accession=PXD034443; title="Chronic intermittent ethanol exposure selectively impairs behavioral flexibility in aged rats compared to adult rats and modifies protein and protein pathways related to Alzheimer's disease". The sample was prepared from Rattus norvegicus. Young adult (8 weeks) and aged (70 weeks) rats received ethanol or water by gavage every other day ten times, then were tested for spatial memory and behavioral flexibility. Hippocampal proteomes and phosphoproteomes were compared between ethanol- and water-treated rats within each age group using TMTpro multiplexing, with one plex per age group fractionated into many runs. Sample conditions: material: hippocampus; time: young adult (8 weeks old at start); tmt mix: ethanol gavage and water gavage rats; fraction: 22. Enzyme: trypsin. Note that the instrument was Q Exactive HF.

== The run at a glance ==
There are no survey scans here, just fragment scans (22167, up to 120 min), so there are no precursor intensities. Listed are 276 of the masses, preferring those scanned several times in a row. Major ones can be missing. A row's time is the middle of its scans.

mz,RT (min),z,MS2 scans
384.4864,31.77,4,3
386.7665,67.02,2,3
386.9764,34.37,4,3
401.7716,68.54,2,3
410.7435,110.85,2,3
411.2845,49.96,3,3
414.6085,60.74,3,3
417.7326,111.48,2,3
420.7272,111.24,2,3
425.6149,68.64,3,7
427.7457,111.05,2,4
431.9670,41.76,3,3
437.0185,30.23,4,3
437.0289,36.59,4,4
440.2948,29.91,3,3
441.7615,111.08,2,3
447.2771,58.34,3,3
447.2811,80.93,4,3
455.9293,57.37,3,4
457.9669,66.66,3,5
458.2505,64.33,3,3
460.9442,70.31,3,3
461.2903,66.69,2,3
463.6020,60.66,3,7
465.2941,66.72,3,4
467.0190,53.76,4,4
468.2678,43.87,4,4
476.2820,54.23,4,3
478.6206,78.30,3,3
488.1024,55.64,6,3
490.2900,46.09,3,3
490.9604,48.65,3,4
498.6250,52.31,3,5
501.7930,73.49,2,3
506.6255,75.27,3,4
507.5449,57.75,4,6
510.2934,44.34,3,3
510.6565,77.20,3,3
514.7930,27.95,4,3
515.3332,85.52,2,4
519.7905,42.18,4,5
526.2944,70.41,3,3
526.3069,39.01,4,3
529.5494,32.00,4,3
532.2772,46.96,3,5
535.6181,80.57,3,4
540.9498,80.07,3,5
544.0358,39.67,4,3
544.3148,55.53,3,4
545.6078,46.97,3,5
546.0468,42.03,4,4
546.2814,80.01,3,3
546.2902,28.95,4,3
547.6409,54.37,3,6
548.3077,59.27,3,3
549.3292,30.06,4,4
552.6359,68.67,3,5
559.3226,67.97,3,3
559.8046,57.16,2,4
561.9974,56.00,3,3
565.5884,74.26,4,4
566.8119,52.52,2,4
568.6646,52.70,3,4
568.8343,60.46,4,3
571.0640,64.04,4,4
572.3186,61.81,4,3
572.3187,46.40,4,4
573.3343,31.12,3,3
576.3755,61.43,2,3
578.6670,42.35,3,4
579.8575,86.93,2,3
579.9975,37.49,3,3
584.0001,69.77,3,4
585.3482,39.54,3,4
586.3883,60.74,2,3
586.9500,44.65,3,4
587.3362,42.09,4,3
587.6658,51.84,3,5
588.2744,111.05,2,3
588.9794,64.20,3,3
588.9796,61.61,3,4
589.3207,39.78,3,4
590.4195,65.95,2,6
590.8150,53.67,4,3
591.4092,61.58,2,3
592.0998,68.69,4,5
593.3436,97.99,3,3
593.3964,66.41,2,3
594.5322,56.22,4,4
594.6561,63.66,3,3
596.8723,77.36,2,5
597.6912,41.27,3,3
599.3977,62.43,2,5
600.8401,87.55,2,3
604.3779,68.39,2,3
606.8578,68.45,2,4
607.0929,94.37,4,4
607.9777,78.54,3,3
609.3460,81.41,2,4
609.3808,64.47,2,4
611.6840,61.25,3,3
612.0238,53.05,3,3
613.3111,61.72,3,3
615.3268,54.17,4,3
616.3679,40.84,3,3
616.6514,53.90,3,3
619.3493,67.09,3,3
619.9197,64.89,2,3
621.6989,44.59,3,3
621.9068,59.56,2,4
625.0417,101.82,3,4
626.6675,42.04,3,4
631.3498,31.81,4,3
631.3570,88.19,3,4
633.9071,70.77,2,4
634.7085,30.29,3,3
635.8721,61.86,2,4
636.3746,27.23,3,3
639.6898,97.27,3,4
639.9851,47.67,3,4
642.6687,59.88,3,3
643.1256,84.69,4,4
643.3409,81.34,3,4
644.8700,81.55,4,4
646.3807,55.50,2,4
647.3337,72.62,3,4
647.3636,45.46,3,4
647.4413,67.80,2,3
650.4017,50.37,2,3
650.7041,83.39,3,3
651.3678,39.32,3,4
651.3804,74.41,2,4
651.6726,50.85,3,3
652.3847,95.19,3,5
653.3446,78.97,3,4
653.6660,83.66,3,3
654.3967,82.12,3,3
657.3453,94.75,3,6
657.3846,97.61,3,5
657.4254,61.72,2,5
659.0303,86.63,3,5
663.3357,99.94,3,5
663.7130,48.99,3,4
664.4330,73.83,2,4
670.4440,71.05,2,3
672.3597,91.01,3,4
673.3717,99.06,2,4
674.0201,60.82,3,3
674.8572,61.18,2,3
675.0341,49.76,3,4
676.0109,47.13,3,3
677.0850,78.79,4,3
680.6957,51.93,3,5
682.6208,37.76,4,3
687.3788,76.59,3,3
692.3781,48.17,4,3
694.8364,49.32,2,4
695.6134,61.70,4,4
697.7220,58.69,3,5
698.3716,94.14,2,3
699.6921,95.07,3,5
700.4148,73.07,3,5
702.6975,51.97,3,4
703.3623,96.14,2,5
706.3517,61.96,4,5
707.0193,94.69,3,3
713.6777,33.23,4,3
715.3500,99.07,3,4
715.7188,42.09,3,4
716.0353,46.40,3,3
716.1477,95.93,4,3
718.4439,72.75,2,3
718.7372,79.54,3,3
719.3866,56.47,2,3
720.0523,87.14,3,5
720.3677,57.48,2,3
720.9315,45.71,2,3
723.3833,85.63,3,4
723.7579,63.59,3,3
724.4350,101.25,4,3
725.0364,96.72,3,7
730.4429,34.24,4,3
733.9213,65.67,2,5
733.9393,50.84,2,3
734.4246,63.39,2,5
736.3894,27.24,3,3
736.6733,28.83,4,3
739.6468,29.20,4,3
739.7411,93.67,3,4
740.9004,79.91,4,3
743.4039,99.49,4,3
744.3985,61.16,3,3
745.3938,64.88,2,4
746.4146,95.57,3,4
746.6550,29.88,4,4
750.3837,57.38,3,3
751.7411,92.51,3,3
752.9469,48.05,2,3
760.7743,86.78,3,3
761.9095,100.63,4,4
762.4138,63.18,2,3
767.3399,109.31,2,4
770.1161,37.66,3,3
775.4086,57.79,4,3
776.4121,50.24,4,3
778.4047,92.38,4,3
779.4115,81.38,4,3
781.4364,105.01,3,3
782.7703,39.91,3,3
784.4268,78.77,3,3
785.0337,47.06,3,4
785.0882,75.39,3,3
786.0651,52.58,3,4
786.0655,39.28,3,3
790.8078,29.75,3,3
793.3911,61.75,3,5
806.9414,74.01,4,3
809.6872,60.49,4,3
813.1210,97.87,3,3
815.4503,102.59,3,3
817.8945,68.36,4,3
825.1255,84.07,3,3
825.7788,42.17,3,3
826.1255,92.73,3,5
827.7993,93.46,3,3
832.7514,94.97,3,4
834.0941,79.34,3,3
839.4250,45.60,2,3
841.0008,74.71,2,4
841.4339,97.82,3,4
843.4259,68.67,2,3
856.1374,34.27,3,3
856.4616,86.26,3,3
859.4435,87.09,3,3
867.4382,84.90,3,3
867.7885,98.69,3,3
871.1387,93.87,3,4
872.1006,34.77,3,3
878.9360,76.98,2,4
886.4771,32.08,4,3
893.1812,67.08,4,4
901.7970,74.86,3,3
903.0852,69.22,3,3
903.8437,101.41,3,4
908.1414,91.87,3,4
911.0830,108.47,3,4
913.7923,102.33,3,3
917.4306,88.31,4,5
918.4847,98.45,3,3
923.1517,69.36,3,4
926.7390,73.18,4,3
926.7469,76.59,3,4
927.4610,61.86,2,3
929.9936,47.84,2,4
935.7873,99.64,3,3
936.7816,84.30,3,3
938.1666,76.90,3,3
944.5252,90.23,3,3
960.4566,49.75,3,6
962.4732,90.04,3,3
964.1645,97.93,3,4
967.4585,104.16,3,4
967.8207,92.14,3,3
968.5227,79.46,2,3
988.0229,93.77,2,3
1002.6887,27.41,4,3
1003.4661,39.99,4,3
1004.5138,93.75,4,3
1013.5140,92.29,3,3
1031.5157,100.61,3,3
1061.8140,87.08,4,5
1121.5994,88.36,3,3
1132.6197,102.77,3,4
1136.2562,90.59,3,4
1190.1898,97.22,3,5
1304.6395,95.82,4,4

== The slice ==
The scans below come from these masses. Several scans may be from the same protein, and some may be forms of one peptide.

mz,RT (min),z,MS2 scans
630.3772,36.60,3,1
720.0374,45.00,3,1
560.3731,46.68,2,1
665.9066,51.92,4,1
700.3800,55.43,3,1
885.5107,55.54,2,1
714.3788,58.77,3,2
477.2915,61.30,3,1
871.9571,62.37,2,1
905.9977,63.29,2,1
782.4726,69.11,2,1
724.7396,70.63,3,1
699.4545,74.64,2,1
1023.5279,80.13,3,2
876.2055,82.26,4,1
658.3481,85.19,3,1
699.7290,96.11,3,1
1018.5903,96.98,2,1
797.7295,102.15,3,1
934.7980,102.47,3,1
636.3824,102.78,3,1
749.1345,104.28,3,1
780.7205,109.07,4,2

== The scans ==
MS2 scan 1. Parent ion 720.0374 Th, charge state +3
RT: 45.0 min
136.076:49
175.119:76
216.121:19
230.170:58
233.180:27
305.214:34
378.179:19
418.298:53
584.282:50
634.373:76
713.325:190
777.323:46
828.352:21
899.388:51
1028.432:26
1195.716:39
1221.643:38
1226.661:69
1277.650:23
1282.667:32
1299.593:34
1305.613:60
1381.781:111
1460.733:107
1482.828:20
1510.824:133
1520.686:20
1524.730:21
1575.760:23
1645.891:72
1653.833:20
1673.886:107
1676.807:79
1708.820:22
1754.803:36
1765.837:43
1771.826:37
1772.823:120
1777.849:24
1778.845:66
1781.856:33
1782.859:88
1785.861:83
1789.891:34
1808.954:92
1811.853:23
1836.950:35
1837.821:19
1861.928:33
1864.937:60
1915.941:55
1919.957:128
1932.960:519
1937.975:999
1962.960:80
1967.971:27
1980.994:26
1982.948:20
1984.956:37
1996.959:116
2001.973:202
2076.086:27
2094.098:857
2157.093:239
Candidates, best first:
1. (tmtpro)-LTDK(tmtpro)EADEYYM(ox)R, good
From: Shisa family member 6 (Shisa6, A0A8I6AEE6)
What each peak is:
| m/z | ion |
|---|---|
| 175.119 | y1 |
| 777.323 | y5 |
| 1524.730 | y9 |
| 418.298 | b1 |
| 634.373 | b3 |
| 1195.716 | b5 |
| 1381.781 | b7 |
| 1510.824 | b8 |
| 1673.886 | b9 |
| 1836.950 | b10 |
| 584.282 | y4-CH4SO |
| 713.325 | y5-CH4SO |
| 828.352 | y6-CH4SO |
| 899.388 | y7-CH4SO |
| 1028.432 | y8-CH4SO |
| 1460.733 | y9-CH4SO |
| 1575.760 | y10-CH4SO |
| 1676.807 | y11-CH4SO |
| 1482.828 | a8 |
| 1645.891 | a9 |
| 1808.954 | a10 |
| 136.076 | Y immonium |
| 305.214 | whole tag |

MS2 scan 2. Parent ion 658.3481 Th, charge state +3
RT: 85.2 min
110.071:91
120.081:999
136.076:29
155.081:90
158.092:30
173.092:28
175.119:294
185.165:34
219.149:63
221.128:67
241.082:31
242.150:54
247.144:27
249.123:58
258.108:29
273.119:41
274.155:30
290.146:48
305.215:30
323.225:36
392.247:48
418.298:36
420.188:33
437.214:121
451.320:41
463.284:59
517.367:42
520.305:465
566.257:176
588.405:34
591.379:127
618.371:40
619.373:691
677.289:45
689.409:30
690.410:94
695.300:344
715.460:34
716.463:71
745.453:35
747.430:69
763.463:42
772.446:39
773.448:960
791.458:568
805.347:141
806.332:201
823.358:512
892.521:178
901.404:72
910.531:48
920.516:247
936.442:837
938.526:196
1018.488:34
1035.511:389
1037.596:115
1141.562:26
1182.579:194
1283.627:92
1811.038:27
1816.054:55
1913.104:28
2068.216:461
Candidates, best first:
1. (tmtpro)-SAGVATFVIQEEFDR, tentative
2. (tmtpro)-SAGVATFVLQEEFDR, speculative
Mass alone cannot separate the I and L versions.
From: dipeptidyl-peptidase IV (Dpp9, A0A8I6GBE0)
What each peak is, assuming the first:
| m/z | ion |
|---|---|
| 175.119 | y1 |
| 290.146 | y2 |
| 437.214 | y3 |
| 566.257 | y4 |
| 695.300 | y5 |
| 823.358 | y6 |
| 936.442 | y7 |
| 1035.511 | y8 |
| 1182.579 | y9 |
| 1283.627 | y10 |
| 392.247 | b1 |
| 463.284 | b2 |
| 520.305 | b3 |
| 619.373 | b4 |
| 690.410 | b5 |
| 791.458 | b6 |
| 938.526 | b7 |
| 1037.596 | b8 |
| 158.092 | y1-NH3 |
| 273.119 | y2-NH3 |
| 420.188 | y3-NH3 |
| 677.289 | y5-H2O |
| 805.347 | y6-H2O |
| 806.332 | y6-NH3 |
| 1018.488 | y8-NH3 |
| 773.448 | b6-H2O |
| 920.516 | b7-H2O |
| 591.379 | a4 |
| 763.463 | a6 |
| 910.531 | a7 |
| 155.081 | internal AT-H2O |
| 173.092 | internal AT |
| 219.149 | internal FV-CO |
| 221.128 | internal TF-CO |
| 242.150 | internal IQ |
| 247.144 | internal FV |
| 249.123 | internal TF |
| 258.108 | internal QE |
| 120.081 | F immonium |
| 305.215 | whole tag |

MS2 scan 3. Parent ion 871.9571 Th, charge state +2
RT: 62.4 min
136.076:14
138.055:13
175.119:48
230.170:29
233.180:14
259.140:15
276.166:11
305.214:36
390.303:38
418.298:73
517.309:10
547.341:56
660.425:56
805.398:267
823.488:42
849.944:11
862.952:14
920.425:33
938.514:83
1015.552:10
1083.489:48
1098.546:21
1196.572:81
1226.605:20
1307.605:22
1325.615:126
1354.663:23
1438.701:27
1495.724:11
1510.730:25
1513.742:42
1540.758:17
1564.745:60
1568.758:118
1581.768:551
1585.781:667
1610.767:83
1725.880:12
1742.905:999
Candidates, best first:
1. (tmtpro)-IELYDC(cam)QQITR, firm
From: F-box and leucine-rich repeat protein 20 (Fbxl20, A0ABK0LPF2)
What each peak is:
| m/z | ion |
|---|---|
| 175.119 | y1 |
| 276.166 | y2 |
| 517.309 | y4 |
| 805.398 | y6 |
| 920.425 | y7 |
| 1083.489 | y8 |
| 1196.572 | y9 |
| 1325.615 | y10 |
| 418.298 | b1 |
| 547.341 | b2 |
| 660.425 | b3 |
| 823.488 | b4 |
| 938.514 | b5 |
| 1098.546 | b6 |
| 1226.605 | b7 |
| 1354.663 | b8 |
| 259.140 | y2-NH3 |
| 1307.605 | y10-H2O |
| 390.303 | a1 |
| 862.952 | precursor-H2O++ |
| 1742.905 | precursor |
| 136.076 | Y immonium |
| 305.214 | whole tag |

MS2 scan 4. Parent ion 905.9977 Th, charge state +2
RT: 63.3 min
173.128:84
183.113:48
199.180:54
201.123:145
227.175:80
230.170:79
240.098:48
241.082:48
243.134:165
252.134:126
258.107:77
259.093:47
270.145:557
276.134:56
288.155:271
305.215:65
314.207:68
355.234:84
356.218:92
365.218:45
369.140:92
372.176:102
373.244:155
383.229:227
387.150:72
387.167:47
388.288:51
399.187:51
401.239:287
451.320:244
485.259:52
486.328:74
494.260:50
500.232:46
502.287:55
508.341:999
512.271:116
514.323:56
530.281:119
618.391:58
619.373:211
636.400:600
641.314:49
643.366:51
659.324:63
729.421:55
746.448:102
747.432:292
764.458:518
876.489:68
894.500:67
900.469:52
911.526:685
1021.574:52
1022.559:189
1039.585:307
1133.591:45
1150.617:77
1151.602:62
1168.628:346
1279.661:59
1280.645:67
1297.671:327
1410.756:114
Candidates, best first:
1. ISSLLEEQFQQGK(tmtpro), firm
From: Small ribosomal subunit protein eS8 (Rps8, P62243)
What each peak is:
| m/z | ion |
|---|---|
| 451.320 | y1 |
| 508.341 | y2 |
| 636.400 | y3 |
| 764.458 | y4 |
| 911.526 | y5 |
| 1039.585 | y6 |
| 1168.628 | y7 |
| 1297.671 | y8 |
| 1410.756 | y9 |
| 201.123 | b2 |
| 288.155 | b3 |
| 401.239 | b4 |
| 514.323 | b5 |
| 643.366 | b6 |
| 900.469 | b8 |
| 618.391 | y3-H2O |
| 619.373 | y3-NH3 |
| 746.448 | y4-H2O |
| 747.432 | y4-NH3 |
| 894.500 | y5-NH3 |
| 1022.559 | y6-NH3 |
| 1150.617 | y7-H2O |
| 1151.602 | y7-NH3 |
| 1279.661 | y8-H2O |
| 1280.645 | y8-NH3 |
| 183.113 | b2-H2O |
| 270.145 | b3-H2O |
| 383.229 | b4-H2O |
| 173.128 | a2 |
| 373.244 | a4 |
| 486.328 | a5 |
| 199.180 | internal LL-CO |
| 227.175 | internal LL |
| 240.098 | internal EQ-H2O |
| 241.082 | internal EE-H2O |
| 243.134 | internal LE |
| 258.107 | internal EQ |
| 259.093 | internal EE |
| 276.134 | internal QF |
| 314.207 | internal SLL |
| 356.218 | internal LLE |
| 369.140 | internal EEQ-H2O |
| 372.176 | internal LEE |
| 387.150 | internal EEQ |
| 485.259 | internal LLEE |
| 500.232 | internal LEEQ |
| 305.215 | whole tag |

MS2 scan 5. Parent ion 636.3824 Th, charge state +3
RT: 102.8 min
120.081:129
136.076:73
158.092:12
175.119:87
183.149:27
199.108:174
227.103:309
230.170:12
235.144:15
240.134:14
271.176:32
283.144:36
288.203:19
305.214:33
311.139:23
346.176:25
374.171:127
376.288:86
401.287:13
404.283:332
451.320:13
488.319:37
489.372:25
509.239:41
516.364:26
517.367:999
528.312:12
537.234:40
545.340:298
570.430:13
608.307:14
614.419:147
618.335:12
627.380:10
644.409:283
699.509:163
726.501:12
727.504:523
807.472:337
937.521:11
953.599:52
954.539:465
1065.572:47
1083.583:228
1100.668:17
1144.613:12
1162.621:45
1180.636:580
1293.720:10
Candidates, best first:
1. (tmtpro)-VLPIPEFYVGSILR, firm
From: Large ribosomal subunit protein bL19m (Mrpl19, A6IAH2)
What each peak is:
| m/z | ion |
|---|---|
| 175.119 | y1 |
| 288.203 | y2 |
| 401.287 | y3 |
| 488.319 | y4 |
| 545.340 | y5 |
| 644.409 | y6 |
| 807.472 | y7 |
| 954.539 | y8 |
| 1083.583 | y9 |
| 1180.636 | y10 |
| 1293.720 | y11 |
| 404.283 | b1 |
| 517.367 | b2 |
| 614.419 | b3 |
| 727.504 | b4 |
| 953.599 | b6 |
| 1100.668 | b7 |
| 158.092 | y1-NH3 |
| 271.176 | y2-NH3 |
| 528.312 | y5-NH3 |
| 627.380 | y6-NH3 |
| 937.521 | y8-NH3 |
| 1065.572 | y9-H2O |
| 1162.621 | y10-H2O |
| 376.288 | a1 |
| 489.372 | a2 |
| 699.509 | a4 |
| 199.108 | internal PE-CO |
| 227.103 | internal PE |
| 283.144 | internal FY-CO |
| 311.139 | internal FY |
| 374.171 | internal PEF |
| 537.234 | internal PEFY |
| 120.081 | F immonium |
| 136.076 | Y immonium |
| 305.214 | whole tag |

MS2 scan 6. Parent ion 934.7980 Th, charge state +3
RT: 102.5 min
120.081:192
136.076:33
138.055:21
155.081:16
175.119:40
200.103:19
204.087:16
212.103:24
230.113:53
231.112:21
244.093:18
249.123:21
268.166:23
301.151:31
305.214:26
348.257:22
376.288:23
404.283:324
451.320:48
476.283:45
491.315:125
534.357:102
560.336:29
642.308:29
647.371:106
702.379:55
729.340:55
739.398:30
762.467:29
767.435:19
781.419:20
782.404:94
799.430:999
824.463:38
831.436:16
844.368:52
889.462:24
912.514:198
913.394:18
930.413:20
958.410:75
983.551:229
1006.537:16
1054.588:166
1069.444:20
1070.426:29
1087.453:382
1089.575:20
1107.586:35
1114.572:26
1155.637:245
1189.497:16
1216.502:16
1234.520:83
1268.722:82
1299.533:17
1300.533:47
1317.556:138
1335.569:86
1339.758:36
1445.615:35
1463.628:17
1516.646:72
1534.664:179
Candidates, best first:
1. (tmtpro)-VSC(triox)SDNEFTQALTAAIPPESLTR, good
From: MICOS complex subunit Mic60 (Immt, Q3KR86)
What each peak is:
| m/z | ion |
|---|---|
| 175.119 | y1 |
| 476.283 | y4 |
| 702.379 | y6 |
| 799.430 | y7 |
| 912.514 | y8 |
| 983.551 | y9 |
| 1054.588 | y10 |
| 1155.637 | y11 |
| 1268.722 | y12 |
| 1339.758 | y13 |
| 404.283 | b1 |
| 491.315 | b2 |
| 642.308 | b3 |
| 729.340 | b4 |
| 844.368 | b5 |
| 958.410 | b6 |
| 1087.453 | b7 |
| 1234.520 | b8 |
| 1335.569 | b9 |
| 1463.628 | b10 |
| 1534.664 | b11 |
| 781.419 | y7-H2O |
| 782.404 | y7-NH3 |
| 1069.444 | b7-H2O |
| 1070.426 | b7-NH3 |
| 1216.502 | b8-H2O |
| 1317.556 | b9-H2O |
| 1445.615 | b10-H2O |
| 1516.646 | b11-H2O |
| 376.288 | a1 |
| 930.413 | a6 |
| 200.103 | internal QA |
| 212.103 | internal TQ-H2O |
| 230.113 | internal TQ |
| 231.112 | internal FT-H2O |
| 244.093 | internal NE |
| 249.123 | internal FT |
| 301.151 | internal TQA |
| 120.081 | F immonium |
| 305.214 | whole tag |

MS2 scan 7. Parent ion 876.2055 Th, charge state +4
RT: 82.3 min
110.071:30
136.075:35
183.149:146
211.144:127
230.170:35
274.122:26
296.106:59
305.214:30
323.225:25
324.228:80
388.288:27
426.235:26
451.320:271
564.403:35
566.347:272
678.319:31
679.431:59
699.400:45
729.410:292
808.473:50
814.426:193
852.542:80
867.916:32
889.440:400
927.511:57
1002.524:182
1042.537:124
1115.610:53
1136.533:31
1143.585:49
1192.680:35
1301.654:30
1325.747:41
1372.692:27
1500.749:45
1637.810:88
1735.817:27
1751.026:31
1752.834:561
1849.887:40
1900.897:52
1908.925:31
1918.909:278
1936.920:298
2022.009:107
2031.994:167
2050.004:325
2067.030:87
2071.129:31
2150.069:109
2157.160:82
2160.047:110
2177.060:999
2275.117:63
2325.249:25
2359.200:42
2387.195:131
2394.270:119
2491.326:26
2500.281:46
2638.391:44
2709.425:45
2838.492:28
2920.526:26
Candidates, best first: no reliable match

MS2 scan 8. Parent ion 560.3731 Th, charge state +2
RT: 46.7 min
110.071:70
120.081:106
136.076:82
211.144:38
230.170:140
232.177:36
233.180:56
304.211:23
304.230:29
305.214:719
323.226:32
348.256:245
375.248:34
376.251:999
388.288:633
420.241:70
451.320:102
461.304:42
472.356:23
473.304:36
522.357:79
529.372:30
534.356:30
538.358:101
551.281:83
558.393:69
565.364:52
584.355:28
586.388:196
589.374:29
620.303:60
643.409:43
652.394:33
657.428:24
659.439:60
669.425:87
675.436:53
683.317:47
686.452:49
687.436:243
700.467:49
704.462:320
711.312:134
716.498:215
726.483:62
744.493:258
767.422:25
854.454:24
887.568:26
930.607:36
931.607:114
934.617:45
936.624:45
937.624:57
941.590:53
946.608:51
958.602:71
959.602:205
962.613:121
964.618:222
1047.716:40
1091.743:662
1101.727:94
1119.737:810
Candidates, best first: no peptide assigned

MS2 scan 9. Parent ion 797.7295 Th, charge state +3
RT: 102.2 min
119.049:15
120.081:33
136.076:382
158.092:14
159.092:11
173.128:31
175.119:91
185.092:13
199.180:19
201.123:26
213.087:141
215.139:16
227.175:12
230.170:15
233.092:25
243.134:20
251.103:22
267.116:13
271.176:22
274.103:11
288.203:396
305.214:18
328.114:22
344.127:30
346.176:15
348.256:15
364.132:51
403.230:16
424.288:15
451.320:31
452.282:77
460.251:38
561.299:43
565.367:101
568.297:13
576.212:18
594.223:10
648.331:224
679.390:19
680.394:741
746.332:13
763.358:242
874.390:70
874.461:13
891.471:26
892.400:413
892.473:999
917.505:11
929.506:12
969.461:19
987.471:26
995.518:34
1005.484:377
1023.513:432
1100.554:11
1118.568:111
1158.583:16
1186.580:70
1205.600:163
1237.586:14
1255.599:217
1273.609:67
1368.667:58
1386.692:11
Candidates, best first:
1. (tmtpro)-FLDPDMYSLLEDSTGDLR, firm
From: GPN-loop GTPase 3 (Gpn3, Q6R518)
What each peak is:
| m/z | ion |
|---|---|
| 175.119 | y1 |
| 288.203 | y2 |
| 403.230 | y3 |
| 460.251 | y4 |
| 561.299 | y5 |
| 648.331 | y6 |
| 763.358 | y7 |
| 892.400 | y8 |
| 1005.484 | y9 |
| 1118.568 | y10 |
| 1205.600 | y11 |
| 1368.667 | y12 |
| 452.282 | b1 |
| 565.367 | b2 |
| 680.394 | b3 |
| 892.473 | b5 |
| 1023.513 | b6 |
| 1186.580 | b7 |
| 1273.609 | b8 |
| 1386.692 | b9 |
| 158.092 | y1-NH3 |
| 271.176 | y2-NH3 |
| 746.332 | y7-NH3 |
| 874.390 | y8-H2O |
| 987.471 | y9-H2O |
| 1100.554 | y10-H2O |
| 874.461 | b5-H2O |
| 1255.599 | b8-H2O |
| 424.288 | a1 |
| 995.518 | a6 |
| 1158.583 | a7 |
| 173.128 | internal SL-CO |
| 185.092 | internal DP-CO |
| 199.180 | internal LL-CO |
| 201.123 | internal SL |
| 213.087 | internal DP |
| 215.139 | internal LE-CO |
| 227.175 | internal LL |
| 233.092 | internal YS-H2O |
| 243.134 | internal LE |
| 251.103 | internal YS |
| 274.103 | internal TGD |
| 328.114 | internal DPD |
| 344.127 | internal PDM |
| 594.223 | internal PDMYS |
| 120.081 | F immonium |
| 136.076 | Y immonium |
| 305.214 | whole tag |

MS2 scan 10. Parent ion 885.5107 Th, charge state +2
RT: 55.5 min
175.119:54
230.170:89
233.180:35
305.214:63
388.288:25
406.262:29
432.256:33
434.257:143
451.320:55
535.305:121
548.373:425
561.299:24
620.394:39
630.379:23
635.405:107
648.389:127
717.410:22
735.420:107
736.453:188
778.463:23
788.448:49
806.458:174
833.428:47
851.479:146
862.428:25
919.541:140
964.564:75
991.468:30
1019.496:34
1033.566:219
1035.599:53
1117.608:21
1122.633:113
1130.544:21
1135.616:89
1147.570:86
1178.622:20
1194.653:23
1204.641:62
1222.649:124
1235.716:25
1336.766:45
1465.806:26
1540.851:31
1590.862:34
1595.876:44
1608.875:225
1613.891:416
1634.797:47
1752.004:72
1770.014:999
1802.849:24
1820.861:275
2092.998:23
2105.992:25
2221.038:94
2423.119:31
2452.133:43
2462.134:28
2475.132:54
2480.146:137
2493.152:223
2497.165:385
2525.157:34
Candidates, best first:
1. (tmtpro)-ETISAIDTSPK(tmtpro), firm
From: Shisa family member 6 (Shisa6, A0A8I6AEE6)
What each peak is:
| m/z | ion |
|---|---|
| 451.320 | y1 |
| 548.373 | y2 |
| 635.405 | y3 |
| 736.453 | y4 |
| 851.479 | y5 |
| 964.564 | y6 |
| 1035.599 | y7 |
| 1122.633 | y8 |
| 1235.716 | y9 |
| 1336.766 | y10 |
| 434.257 | b1 |
| 535.305 | b2 |
| 648.389 | b3 |
| 735.420 | b4 |
| 806.458 | b5 |
| 919.541 | b6 |
| 1135.616 | b8 |
| 1222.649 | b9 |
| 630.379 | b3-H2O |
| 717.410 | b4-H2O |
| 788.448 | b5-H2O |
| 1117.608 | b8-H2O |
| 1204.641 | b9-H2O |
| 406.262 | a1 |
| 620.394 | a3 |
| 778.463 | a5 |
| 1194.653 | a9 |
| 1770.014 | precursor |
| 305.214 | whole tag |

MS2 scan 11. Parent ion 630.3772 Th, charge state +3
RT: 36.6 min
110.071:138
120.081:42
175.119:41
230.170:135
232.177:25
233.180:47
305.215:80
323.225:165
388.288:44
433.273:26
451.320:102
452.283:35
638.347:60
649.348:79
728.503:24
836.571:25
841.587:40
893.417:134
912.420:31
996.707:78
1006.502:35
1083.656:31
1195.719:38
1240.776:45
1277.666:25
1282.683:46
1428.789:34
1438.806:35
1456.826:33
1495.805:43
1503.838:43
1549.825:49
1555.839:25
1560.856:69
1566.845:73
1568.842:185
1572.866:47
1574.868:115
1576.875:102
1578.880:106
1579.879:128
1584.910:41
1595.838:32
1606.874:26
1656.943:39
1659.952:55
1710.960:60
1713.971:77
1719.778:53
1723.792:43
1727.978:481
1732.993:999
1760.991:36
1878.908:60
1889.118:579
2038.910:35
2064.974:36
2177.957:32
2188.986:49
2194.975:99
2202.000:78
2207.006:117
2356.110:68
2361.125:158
Candidates, best first:
1. (tmtpro)-GATDEDIK(tmtpro)K(tmtpro), good
From: DnaJ (Hsp40) homolog, subfamily B, member 4 (Dnajb4, A0A9K3Y755)
What each peak is:
| m/z | ion |
|---|---|
| 451.320 | y1 |
| 996.707 | y3 |
| 1240.776 | y5 |
| 433.273 | b2 |
| 649.348 | b4 |
| 893.417 | b6 |
| 1006.502 | b7 |
| 1438.806 | b8 |
| 1889.118 | precursor |
| 305.215 | whole tag |

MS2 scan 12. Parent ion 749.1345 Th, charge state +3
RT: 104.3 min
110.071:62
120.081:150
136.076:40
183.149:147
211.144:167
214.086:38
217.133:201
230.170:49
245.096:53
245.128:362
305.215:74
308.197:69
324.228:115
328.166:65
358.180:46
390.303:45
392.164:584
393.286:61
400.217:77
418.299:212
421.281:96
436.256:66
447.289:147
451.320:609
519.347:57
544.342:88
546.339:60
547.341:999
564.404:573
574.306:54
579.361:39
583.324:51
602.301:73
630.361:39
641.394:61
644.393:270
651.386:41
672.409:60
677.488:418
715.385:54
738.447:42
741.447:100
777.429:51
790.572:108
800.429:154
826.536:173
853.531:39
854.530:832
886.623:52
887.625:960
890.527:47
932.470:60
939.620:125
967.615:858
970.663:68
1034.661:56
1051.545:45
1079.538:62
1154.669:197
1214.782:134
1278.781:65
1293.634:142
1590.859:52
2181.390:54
Candidates, best first:
1. (tmtpro)-LEPPLIPFM(ox)PLLIK(tmtpro), firm
From: Rap guanine nucleotide exchange factor 4 (Rapgef4, D3KR63)
What each peak is:
| m/z | ion |
|---|---|
| 451.320 | y1 |
| 564.404 | y2 |
| 677.488 | y3 |
| 790.572 | y4 |
| 887.625 | y5 |
| 1034.661 | y6 |
| 1278.781 | y8 |
| 418.299 | b1 |
| 547.341 | b2 |
| 644.393 | b3 |
| 741.447 | b4 |
| 854.530 | b5 |
| 967.615 | b6 |
| 970.663 | y6-CH4SO |
| 1214.782 | y8-CH4SO |
| 390.303 | a1 |
| 519.347 | a2 |
| 826.536 | a5 |
| 939.620 | a6 |
| 183.149 | internal PL-CO |
| 211.144 | internal PL |
| 217.133 | internal PF-CO |
| 245.096 | internal M(ox)P |
| 245.128 | internal PF |
| 308.197 | internal PPL |
| 324.228 | internal PLI |
| 358.180 | internal M(ox)PL |
| 392.164 | internal PFM(ox) |
| 421.281 | internal PPLI |
| 602.301 | internal PFM(ox)PL |
| 715.385 | internal PLIPFM(ox) |
| 120.081 | F immonium |
| 305.215 | whole tag |

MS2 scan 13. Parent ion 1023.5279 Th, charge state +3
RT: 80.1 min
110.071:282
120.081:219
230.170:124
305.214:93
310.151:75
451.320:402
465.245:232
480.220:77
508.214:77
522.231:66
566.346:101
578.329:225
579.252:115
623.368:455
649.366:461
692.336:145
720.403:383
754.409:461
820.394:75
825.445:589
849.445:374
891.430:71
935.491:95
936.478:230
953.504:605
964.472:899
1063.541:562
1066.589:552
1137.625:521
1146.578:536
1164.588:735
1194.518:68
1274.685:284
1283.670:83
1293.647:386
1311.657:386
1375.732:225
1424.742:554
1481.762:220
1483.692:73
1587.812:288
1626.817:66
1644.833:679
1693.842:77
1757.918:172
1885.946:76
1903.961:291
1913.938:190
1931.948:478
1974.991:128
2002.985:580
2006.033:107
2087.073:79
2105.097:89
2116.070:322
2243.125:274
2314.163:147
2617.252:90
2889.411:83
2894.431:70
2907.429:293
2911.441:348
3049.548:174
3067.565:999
Candidates, best first:
1. (tmtpro)-C(cam)LAAEDVTFIGPDTHAIQAMGDK(tmtpro), firm
From: Propionyl-CoA carboxylase alpha chain, mitochondrial (Pcca, P14882)
What each peak is:
| m/z | ion |
|---|---|
| 451.320 | y1 |
| 566.346 | y2 |
| 623.368 | y3 |
| 754.409 | y4 |
| 825.445 | y5 |
| 953.504 | y6 |
| 1066.589 | y7 |
| 1137.625 | y8 |
| 1274.685 | y9 |
| 1375.732 | y10 |
| 1587.812 | y12 |
| 1644.833 | y13 |
| 1757.918 | y14 |
| 2006.033 | y16 |
| 2105.097 | y17 |
| 465.245 | b1 |
| 578.329 | b2 |
| 649.366 | b3 |
| 720.403 | b4 |
| 849.445 | b5 |
| 964.472 | b6 |
| 1063.541 | b7 |
| 1164.588 | b8 |
| 1311.657 | b9 |
| 1424.742 | b10 |
| 1481.762 | b11 |
| 1693.842 | b13 |
| 1931.948 | b15 |
| 2002.985 | b16 |
| 2116.070 | b17 |
| 935.491 | y6-H2O |
| 936.478 | y6-NH3 |
| 1626.817 | y13-H2O |
| 2087.073 | y17-H2O |
| 1146.578 | b8-H2O |
| 1293.647 | b9-H2O |
| 1913.938 | b15-H2O |
| 1283.670 | a9 |
| 1903.961 | a15 |
| 1974.991 | a16 |
| 310.151 | internal THA |
| 522.231 | internal PDTHA |
| 110.071 | H immonium |
| 120.081 | F immonium |
| 305.214 | whole tag |

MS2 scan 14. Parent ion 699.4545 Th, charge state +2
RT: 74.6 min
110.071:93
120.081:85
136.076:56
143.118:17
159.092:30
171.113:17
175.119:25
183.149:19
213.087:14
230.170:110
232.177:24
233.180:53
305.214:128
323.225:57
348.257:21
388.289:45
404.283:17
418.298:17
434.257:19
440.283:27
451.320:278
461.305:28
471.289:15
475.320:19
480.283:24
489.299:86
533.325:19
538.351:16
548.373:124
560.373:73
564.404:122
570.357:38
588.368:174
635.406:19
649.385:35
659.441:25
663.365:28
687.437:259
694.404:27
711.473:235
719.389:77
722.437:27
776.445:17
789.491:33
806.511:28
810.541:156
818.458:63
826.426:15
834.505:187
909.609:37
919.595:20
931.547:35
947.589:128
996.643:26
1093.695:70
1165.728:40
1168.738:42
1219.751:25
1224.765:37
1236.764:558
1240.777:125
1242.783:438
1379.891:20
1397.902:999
Candidates, best first:
1. (tmtpro)-PSVVFLK(tmtpro), firm
From: Bis(5'-adenosyl)-triphosphatase (Fhit, A0A8I6AAY9)
What each peak is:
| m/z | ion |
|---|---|
| 451.320 | y1 |
| 564.404 | y2 |
| 711.473 | y3 |
| 810.541 | y4 |
| 909.609 | y5 |
| 996.643 | y6 |
| 489.299 | b2 |
| 588.368 | b3 |
| 687.437 | b4 |
| 834.505 | b5 |
| 947.589 | b6 |
| 471.289 | b2-H2O |
| 570.357 | b3-H2O |
| 461.305 | a2 |
| 560.373 | a3 |
| 659.441 | a4 |
| 806.511 | a5 |
| 919.595 | a6 |
| 1397.902 | precursor |
| 120.081 | F immonium |
| 305.214 | whole tag |

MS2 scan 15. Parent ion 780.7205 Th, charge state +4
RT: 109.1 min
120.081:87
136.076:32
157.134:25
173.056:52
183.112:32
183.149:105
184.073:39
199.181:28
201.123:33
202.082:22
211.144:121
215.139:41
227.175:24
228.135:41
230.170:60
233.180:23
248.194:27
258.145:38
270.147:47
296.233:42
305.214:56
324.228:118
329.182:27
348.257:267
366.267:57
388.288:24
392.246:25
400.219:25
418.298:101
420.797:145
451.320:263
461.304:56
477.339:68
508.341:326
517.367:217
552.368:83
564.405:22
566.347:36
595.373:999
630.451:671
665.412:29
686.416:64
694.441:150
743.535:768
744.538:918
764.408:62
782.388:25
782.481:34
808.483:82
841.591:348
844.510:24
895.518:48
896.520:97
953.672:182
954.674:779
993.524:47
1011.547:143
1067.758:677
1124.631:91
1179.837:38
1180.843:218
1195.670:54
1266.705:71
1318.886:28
Candidates, best first:
1. (tmtpro)-LVILPLIISSMITGVAALDSNVSGK(tmtpro), firm
From: Excitatory amino acid transporter 3 (Slc1a1, P51907)
What each peak is:
| m/z | ion |
|---|---|
| 451.320 | y1 |
| 508.341 | y2 |
| 595.373 | y3 |
| 694.441 | y4 |
| 808.483 | y5 |
| 895.518 | y6 |
| 418.298 | b1 |
| 517.367 | b2 |
| 630.451 | b3 |
| 743.535 | b4 |
| 953.672 | b6 |
| 1179.837 | b8 |
| 993.524 | y7-NH3 |
| 183.112 | internal IS-H2O |
| 183.149 | internal LP-CO |
| 184.073 | internal SN-H2O |
| 199.181 | internal IL-CO |
| 201.123 | internal IS |
| 202.082 | internal SN |
| 211.144 | internal LP |
| 215.139 | internal IT |
| 227.175 | internal IL |
| 228.135 | internal GVA |
| 258.145 | internal TGV |
| 324.228 | internal ILP |
| 329.182 | internal TGVA |
| 305.214 | whole tag |

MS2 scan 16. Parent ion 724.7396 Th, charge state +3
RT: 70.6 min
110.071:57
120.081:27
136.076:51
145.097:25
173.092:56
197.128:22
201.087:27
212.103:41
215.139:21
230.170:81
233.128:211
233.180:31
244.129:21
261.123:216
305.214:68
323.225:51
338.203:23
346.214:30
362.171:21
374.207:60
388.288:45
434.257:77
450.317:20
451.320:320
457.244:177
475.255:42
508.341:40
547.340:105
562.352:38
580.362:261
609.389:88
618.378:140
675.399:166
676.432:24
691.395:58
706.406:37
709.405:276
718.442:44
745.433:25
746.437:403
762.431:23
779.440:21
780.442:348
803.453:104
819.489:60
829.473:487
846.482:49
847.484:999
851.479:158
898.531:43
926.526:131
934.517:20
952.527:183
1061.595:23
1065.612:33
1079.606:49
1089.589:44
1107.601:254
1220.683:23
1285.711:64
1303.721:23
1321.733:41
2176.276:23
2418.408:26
Candidates, best first:
1. (tmtpro)-EIAGATPYITAAEEK(tmtpro), firm
From: MICOS complex subunit Mic60 (Immt, Q3KR86)
What each peak is:
| m/z | ion |
|---|---|
| 451.320 | y1 |
| 580.362 | y2 |
| 709.405 | y3 |
| 780.442 | y4 |
| 851.479 | y5 |
| 952.527 | y6 |
| 1065.612 | y7 |
| 434.257 | b1 |
| 547.340 | b2 |
| 618.378 | b3 |
| 675.399 | b4 |
| 746.437 | b5 |
| 847.484 | b6 |
| 1107.601 | b8 |
| 1220.683 | b9 |
| 1321.733 | b10 |
| 562.352 | y2-H2O |
| 691.395 | y3-H2O |
| 762.431 | y4-H2O |
| 934.517 | y6-H2O |
| 829.473 | b6-H2O |
| 926.526 | b7-H2O |
| 1089.589 | b8-H2O |
| 1303.721 | b10-H2O |
| 718.442 | a5 |
| 819.489 | a6 |
| 1079.606 | a8 |
| 145.097 | internal AT-CO |
| 173.092 | internal AT |
| 197.128 | internal IT-H2O |
| 201.087 | internal AE |
| 215.139 | internal IT |
| 233.128 | internal PY-CO |
| 244.129 | internal TAA |
| 261.123 | internal PY |
| 362.171 | internal TPY |
| 374.207 | internal PYI |
| 475.255 | internal TPYI |
| 136.076 | Y immonium |
| 305.214 | whole tag |

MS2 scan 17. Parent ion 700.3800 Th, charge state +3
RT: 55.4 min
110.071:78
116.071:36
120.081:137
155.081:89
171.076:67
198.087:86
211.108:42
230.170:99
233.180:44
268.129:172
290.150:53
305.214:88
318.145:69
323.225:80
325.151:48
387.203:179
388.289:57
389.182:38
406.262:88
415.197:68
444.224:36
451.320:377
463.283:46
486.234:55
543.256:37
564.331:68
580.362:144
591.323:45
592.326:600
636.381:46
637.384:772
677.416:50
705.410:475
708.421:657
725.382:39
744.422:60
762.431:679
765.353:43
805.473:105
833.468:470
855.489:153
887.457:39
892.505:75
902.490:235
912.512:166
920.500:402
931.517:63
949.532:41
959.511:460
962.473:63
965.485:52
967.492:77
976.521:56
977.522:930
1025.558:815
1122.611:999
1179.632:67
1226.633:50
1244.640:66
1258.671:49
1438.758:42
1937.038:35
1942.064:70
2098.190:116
Candidates, best first:
1. (tmtpro)-TGEIGASGPP(ox)GFAGEK(tmtpro), good
From: Collagen alpha-2(I) chain (Col1a2, P02466)
What each peak is:
| m/z | ion |
|---|---|
| 451.320 | y1 |
| 580.362 | y2 |
| 637.384 | y3 |
| 708.421 | y4 |
| 855.489 | y5 |
| 912.512 | y6 |
| 1025.558 | y7 |
| 1122.611 | y8 |
| 1179.632 | y9 |
| 406.262 | b1 |
| 463.283 | b2 |
| 592.326 | b3 |
| 705.410 | b4 |
| 762.431 | b5 |
| 833.468 | b6 |
| 920.500 | b7 |
| 977.522 | b8 |
| 1244.640 | b11 |
| 744.422 | b5-H2O |
| 902.490 | b7-H2O |
| 959.511 | b8-H2O |
| 1226.633 | b11-H2O |
| 564.331 | a3 |
| 677.416 | a4 |
| 805.473 | a6 |
| 892.505 | a7 |
| 949.532 | a8 |
| 155.081 | internal GP |
| 171.076 | internal P(ox)G |
| 211.108 | internal PP(ox) |
| 268.129 | internal GPP(ox) |
| 318.145 | internal P(ox)GF |
| 325.151 | internal GPP(ox)G |
| 389.182 | internal P(ox)GFA |
| 415.197 | internal PP(ox)GF |
| 486.234 | internal PP(ox)GFA |
| 543.256 | internal PP(ox)GFAG |
| 120.081 | F immonium |
| 305.214 | whole tag |

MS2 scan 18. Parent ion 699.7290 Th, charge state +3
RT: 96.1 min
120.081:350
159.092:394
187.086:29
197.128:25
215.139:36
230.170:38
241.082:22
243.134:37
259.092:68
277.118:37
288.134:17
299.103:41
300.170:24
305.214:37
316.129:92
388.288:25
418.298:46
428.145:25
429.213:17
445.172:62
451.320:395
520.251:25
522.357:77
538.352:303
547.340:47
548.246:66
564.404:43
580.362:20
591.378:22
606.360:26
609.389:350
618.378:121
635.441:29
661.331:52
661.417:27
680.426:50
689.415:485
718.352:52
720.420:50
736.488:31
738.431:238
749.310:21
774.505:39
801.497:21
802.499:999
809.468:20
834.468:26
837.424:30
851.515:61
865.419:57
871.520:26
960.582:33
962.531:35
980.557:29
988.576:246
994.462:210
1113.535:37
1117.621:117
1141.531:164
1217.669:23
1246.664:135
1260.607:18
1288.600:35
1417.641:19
Candidates, best first:
1. (tmtpro)-IEAALWEEIEASK(tmtpro), firm
From: Large ribosomal subunit protein bL19m (Mrpl19, A6IAH2)
What each peak is:
| m/z | ion |
|---|---|
| 451.320 | y1 |
| 538.352 | y2 |
| 609.389 | y3 |
| 738.431 | y4 |
| 851.515 | y5 |
| 980.557 | y6 |
| 418.298 | b1 |
| 547.340 | b2 |
| 618.378 | b3 |
| 689.415 | b4 |
| 802.499 | b5 |
| 988.576 | b6 |
| 1117.621 | b7 |
| 1246.664 | b8 |
| 591.378 | y3-H2O |
| 720.420 | y4-H2O |
| 661.417 | a4 |
| 774.505 | a5 |
| 960.582 | a6 |
| 215.139 | internal EI-CO |
| 241.082 | internal EE-H2O |
| 243.134 | internal EI |
| 259.092 | internal EE |
| 288.134 | internal WE-CO |
| 300.170 | internal LW |
| 316.129 | internal WE |
| 429.213 | internal LWE |
| 445.172 | internal WEE |
| 159.092 | W immonium |
| 305.214 | whole tag |

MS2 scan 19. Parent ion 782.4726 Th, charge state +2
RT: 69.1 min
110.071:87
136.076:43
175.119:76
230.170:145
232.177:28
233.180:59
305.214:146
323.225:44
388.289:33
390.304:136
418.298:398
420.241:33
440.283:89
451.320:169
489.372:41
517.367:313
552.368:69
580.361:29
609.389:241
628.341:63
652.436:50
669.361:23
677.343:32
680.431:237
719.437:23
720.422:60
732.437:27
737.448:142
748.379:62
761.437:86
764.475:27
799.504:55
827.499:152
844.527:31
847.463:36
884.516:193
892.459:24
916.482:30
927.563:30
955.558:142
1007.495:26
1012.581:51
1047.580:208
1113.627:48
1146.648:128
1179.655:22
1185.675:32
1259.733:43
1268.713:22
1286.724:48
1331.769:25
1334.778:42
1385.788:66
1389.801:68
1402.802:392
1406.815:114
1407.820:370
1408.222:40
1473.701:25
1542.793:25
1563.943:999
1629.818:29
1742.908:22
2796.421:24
Candidates, best first:
1. (tmtpro)-LVYFQGTK(tmtpro), firm
From: dipeptidyl-peptidase IV (Dpp9, A0A8I6GBE0)
What each peak is:
| m/z | ion |
|---|---|
| 451.320 | y1 |
| 552.368 | y2 |
| 609.389 | y3 |
| 737.448 | y4 |
| 884.516 | y5 |
| 1047.580 | y6 |
| 1146.648 | y7 |
| 418.298 | b1 |
| 517.367 | b2 |
| 680.431 | b3 |
| 827.499 | b4 |
| 955.558 | b5 |
| 1012.581 | b6 |
| 1113.627 | b7 |
| 719.437 | y4-H2O |
| 720.422 | y4-NH3 |
| 390.304 | a1 |
| 489.372 | a2 |
| 652.436 | a3 |
| 799.504 | a4 |
| 927.563 | a5 |
| 1563.943 | precursor |
| 136.076 | Y immonium |
| 305.214 | whole tag |

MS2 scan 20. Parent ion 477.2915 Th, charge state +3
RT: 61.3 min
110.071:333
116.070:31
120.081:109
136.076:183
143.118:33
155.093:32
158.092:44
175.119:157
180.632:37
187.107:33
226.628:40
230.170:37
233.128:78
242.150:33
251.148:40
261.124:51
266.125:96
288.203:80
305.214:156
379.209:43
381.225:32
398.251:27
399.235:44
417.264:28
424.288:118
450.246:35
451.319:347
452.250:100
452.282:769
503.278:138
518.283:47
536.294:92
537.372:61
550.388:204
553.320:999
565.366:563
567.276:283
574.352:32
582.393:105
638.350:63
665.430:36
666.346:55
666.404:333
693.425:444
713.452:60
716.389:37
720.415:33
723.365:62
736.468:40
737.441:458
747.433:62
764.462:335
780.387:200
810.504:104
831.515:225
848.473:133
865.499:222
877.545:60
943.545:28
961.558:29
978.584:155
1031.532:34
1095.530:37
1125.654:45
Candidates, best first:
1. (tmtpro)-FLQAIHQLR, firm
From: Small conductance calcium-activated potassium channel protein 3 (Kcnn3, P70605) (or a close relative)
What each peak is:
| m/z | ion |
|---|---|
| 175.119 | y1 |
| 288.203 | y2 |
| 553.320 | y4 |
| 666.404 | y5 |
| 737.441 | y6 |
| 865.499 | y7 |
| 978.584 | y8 |
| 452.282 | b1 |
| 565.366 | b2 |
| 693.425 | b3 |
| 764.462 | b4 |
| 877.545 | b5 |
| 158.092 | y1-NH3 |
| 398.251 | y3-H2O |
| 399.235 | y3-NH3 |
| 536.294 | y4-NH3 |
| 720.415 | y6-NH3 |
| 848.473 | y7-NH3 |
| 961.558 | y8-NH3 |
| 747.433 | b4-NH3 |
| 424.288 | a1 |
| 537.372 | a2 |
| 665.430 | a3 |
| 736.468 | a4 |
| 242.150 | internal LQ |
| 251.148 | internal IH |
| 266.125 | internal HQ |
| 379.209 | internal IHQ |
| 450.246 | internal QAIH |
| 110.071 | H immonium |
| 120.081 | F immonium |
| 305.214 | whole tag |

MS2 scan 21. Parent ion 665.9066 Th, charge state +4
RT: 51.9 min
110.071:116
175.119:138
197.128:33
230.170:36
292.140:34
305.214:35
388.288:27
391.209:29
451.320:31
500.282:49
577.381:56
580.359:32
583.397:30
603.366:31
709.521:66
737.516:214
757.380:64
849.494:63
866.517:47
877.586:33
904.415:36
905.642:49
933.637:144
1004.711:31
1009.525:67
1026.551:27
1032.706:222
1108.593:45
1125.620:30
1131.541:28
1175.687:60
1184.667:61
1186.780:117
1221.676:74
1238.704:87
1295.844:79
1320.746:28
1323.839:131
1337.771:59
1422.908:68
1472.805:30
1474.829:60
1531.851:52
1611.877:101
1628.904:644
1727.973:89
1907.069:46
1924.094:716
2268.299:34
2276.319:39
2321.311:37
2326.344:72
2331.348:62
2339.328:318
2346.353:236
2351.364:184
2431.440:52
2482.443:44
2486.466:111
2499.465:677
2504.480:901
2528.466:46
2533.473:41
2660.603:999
Candidates, best first:
1. (tmtpro)-K(tmtpro)PVVPGHVLVC(cam)PLRPVER, firm
From: Bis(5'-adenosyl)-triphosphatase (Fhit, A0A8I6AAY9)
What each peak is:
| m/z | ion |
|---|---|
| 175.119 | y1 |
| 500.282 | y4 |
| 866.517 | y7 |
| 1026.551 | y8 |
| 1125.620 | y9 |
| 1238.704 | y10 |
| 1337.771 | y11 |
| 1474.829 | y12 |
| 1531.851 | y13 |
| 1628.904 | y14 |
| 1727.973 | y15 |
| 1924.094 | y17 |
| 737.516 | b1 |
| 933.637 | b3 |
| 1032.706 | b4 |
| 1186.780 | b6 |
| 1323.839 | b7 |
| 1422.908 | b8 |
| 849.494 | y7-NH3 |
| 1009.525 | y8-NH3 |
| 1108.593 | y9-NH3 |
| 1221.676 | y10-NH3 |
| 1320.746 | y11-NH3 |
| 1611.877 | y14-NH3 |
| 1907.069 | y17-NH3 |
| 709.521 | a1 |
| 905.642 | a3 |
| 1004.711 | a4 |
| 1295.844 | a7 |
| 2660.603 | precursor |
| 197.128 | internal PV |
| 292.140 | internal PGH |
| 391.209 | internal VPGH |
| 110.071 | H immonium |
| 305.214 | whole tag |

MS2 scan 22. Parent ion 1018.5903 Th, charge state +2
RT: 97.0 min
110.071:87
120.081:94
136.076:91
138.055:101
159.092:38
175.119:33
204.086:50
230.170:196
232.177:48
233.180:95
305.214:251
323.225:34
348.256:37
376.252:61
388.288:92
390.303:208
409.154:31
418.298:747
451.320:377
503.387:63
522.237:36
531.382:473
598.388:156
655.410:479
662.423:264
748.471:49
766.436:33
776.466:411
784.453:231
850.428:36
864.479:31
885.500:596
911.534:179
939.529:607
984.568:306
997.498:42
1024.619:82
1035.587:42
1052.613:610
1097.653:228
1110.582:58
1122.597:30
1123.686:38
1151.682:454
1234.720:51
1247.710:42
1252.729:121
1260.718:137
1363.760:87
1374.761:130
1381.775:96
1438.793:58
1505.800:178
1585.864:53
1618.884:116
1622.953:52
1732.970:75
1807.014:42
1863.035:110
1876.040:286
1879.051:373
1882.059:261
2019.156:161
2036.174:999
Candidates, best first:
1. (tmtpro)-LIMNYLVTEGFK(tmtpro), firm
From: BWK-1 (Gid8, A0A8I6AEK9)
What each peak is:
| m/z | ion |
|---|---|
| 451.320 | y1 |
| 598.388 | y2 |
| 655.410 | y3 |
| 784.453 | y4 |
| 885.500 | y5 |
| 984.568 | y6 |
| 1097.653 | y7 |
| 1260.718 | y8 |
| 1374.761 | y9 |
| 1505.800 | y10 |
| 1618.884 | y11 |
| 418.298 | b1 |
| 531.382 | b2 |
| 662.423 | b3 |
| 776.466 | b4 |
| 939.529 | b5 |
| 1052.613 | b6 |
| 1151.682 | b7 |
| 1252.729 | b8 |
| 1381.775 | b9 |
| 1438.793 | b10 |
| 1585.864 | b11 |
| 766.436 | y4-H2O |
| 1035.587 | b6-NH3 |
| 1234.720 | b8-H2O |
| 1363.760 | b9-H2O |
| 390.303 | a1 |
| 503.387 | a2 |
| 748.471 | a4 |
| 911.534 | a5 |
| 1024.619 | a6 |
| 1123.686 | a7 |
| 2036.174 | precursor |
| 409.154 | internal MNY |
| 522.237 | internal IMNY |
| 120.081 | F immonium |
| 136.076 | Y immonium |
| 305.214 | whole tag |

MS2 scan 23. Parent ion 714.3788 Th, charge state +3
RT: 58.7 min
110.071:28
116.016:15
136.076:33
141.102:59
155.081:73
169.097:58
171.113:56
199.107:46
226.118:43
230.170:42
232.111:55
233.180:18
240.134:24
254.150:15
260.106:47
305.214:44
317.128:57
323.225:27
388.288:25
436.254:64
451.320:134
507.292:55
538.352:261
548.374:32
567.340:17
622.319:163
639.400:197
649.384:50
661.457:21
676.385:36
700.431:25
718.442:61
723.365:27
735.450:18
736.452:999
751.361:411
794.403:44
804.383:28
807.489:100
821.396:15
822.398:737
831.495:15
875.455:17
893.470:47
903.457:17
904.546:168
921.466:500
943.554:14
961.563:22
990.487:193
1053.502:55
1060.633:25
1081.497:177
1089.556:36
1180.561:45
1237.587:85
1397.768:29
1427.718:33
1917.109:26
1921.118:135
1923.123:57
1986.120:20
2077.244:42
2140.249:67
Candidates, best first:
1. (tmtpro)-MADEAVC(cam)VGPAPTSK(tmtpro), firm
From: Propionyl-CoA carboxylase alpha chain, mitochondrial (Pcca, P14882)
What each peak is:
| m/z | ion |
|---|---|
| 451.320 | y1 |
| 538.352 | y2 |
| 639.400 | y3 |
| 736.452 | y4 |
| 807.489 | y5 |
| 904.546 | y6 |
| 961.563 | y7 |
| 1060.633 | y8 |
| 436.254 | b1 |
| 507.292 | b2 |
| 622.319 | b3 |
| 751.361 | b4 |
| 822.398 | b5 |
| 921.466 | b6 |
| 1081.497 | b7 |
| 1180.561 | b8 |
| 1237.587 | b9 |
| 718.442 | y4-H2O |
| 943.554 | y7-H2O |
| 804.383 | b5-H2O |
| 903.457 | b6-H2O |
| 723.365 | a4 |
| 794.403 | a5 |
| 893.470 | a6 |
| 1053.502 | a7 |
| 141.102 | internal PA-CO |
| 155.081 | internal GP |
| 169.097 | internal PA |
| 171.113 | internal AV |
| 199.107 | internal PT |
| 226.118 | internal GPA |
| 232.111 | internal VC(cam)-CO |
| 254.150 | internal VGP |
| 260.106 | internal VC(cam) |
| 317.128 | internal C(cam)VG |
| 305.214 | whole tag |

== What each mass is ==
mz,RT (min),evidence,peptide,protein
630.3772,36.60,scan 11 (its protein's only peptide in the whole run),(tmtpro)-GATDEDIK(tmtpro)K(tmtpro),Dnajb4 (rests on one peptide)
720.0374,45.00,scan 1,(tmtpro)-LTDK(tmtpro)EADEYYM(ox)R,Shisa6
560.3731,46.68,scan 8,unknown,-
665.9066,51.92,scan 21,(tmtpro)-K(tmtpro)PVVPGHVLVC(cam)PLRPVER,Fhit
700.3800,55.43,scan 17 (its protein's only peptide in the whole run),(tmtpro)-TGEIGASGPP(ox)GFAGEK(tmtpro),Col1a2 (rests on one peptide)
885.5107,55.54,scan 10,(tmtpro)-ETISAIDTSPK(tmtpro),Shisa6
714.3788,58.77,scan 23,(tmtpro)-MADEAVC(cam)VGPAPTSK(tmtpro),Pcca
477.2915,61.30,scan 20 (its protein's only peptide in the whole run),(tmtpro)-FLQAIHQLR,Kcnn3 (or a close relative) (rests on one peptide)
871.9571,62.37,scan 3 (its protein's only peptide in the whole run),(tmtpro)-IELYDC(cam)QQITR,Fbxl20 (rests on one peptide)
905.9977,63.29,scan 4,ISSLLEEQFQQGK(tmtpro),Rps8
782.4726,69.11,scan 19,(tmtpro)-LVYFQGTK(tmtpro),Dpp9
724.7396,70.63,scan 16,(tmtpro)-EIAGATPYITAAEEK(tmtpro),Immt
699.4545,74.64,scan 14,(tmtpro)-PSVVFLK(tmtpro),Fhit
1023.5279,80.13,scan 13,(tmtpro)-C(cam)LAAEDVTFIGPDTHAIQAMGDK(tmtpro),Pcca
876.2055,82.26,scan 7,unknown,-
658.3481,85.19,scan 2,(tmtpro)-SAGVATFVIQEEFDR (I or L uncertain),Dpp9
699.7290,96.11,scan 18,(tmtpro)-IEAALWEEIEASK(tmtpro),Mrpl19
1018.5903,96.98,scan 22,(tmtpro)-LIMNYLVTEGFK(tmtpro),Gid8
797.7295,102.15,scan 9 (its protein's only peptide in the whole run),(tmtpro)-FLDPDMYSLLEDSTGDLR,Gpn3 (rests on one peptide)
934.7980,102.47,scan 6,(tmtpro)-VSC(triox)SDNEFTQALTAAIPPESLTR,Immt
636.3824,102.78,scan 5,(tmtpro)-VLPIPEFYVGSILR,Mrpl19
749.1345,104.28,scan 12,(tmtpro)-LEPPLIPFM(ox)PLLIK(tmtpro),Rapgef4
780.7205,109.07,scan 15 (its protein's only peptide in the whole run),(tmtpro)-LVILPLIISSMITGVAALDSNVSGK(tmtpro),Slc1a1 (rests on one peptide)

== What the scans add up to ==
- Scans 1 and 10: 2 peptides of Shisa family member 6 (Shisa6, A0A8I6AEE6). These scans cover residues 235-245 and 370-381 of its 553 residues.
- Scans 2 and 19: 2 peptides of dipeptidyl-peptidase IV (Dpp9, A0A8I6GBE0). These scans cover residues 336-350 and 610-617 of its 961 residues.
- Scans 5 and 18: 2 peptides of Large ribosomal subunit protein bL19m (Mrpl19, A6IAH2). These scans cover residues 105-118 and 278-290 of its 292 residues.
- Scans 6 and 16: 2 peptides of MICOS complex subunit Mic60 (Immt, Q3KR86). These scans cover residues 268-282 and 553-575 of its 609 residues.
- Scans 13 and 23: 2 peptides of Propionyl-CoA carboxylase alpha chain, mitochondrial (Pcca, P14882). These scans cover residues 114-128 and 164-186 of its 737 residues.
- Scans 14 and 21: 2 peptides of Bis(5'-adenosyl)-triphosphatase (Fhit, A0A8I6AAY9). These scans cover residues 12-18 and 29-46 of its 172 residues.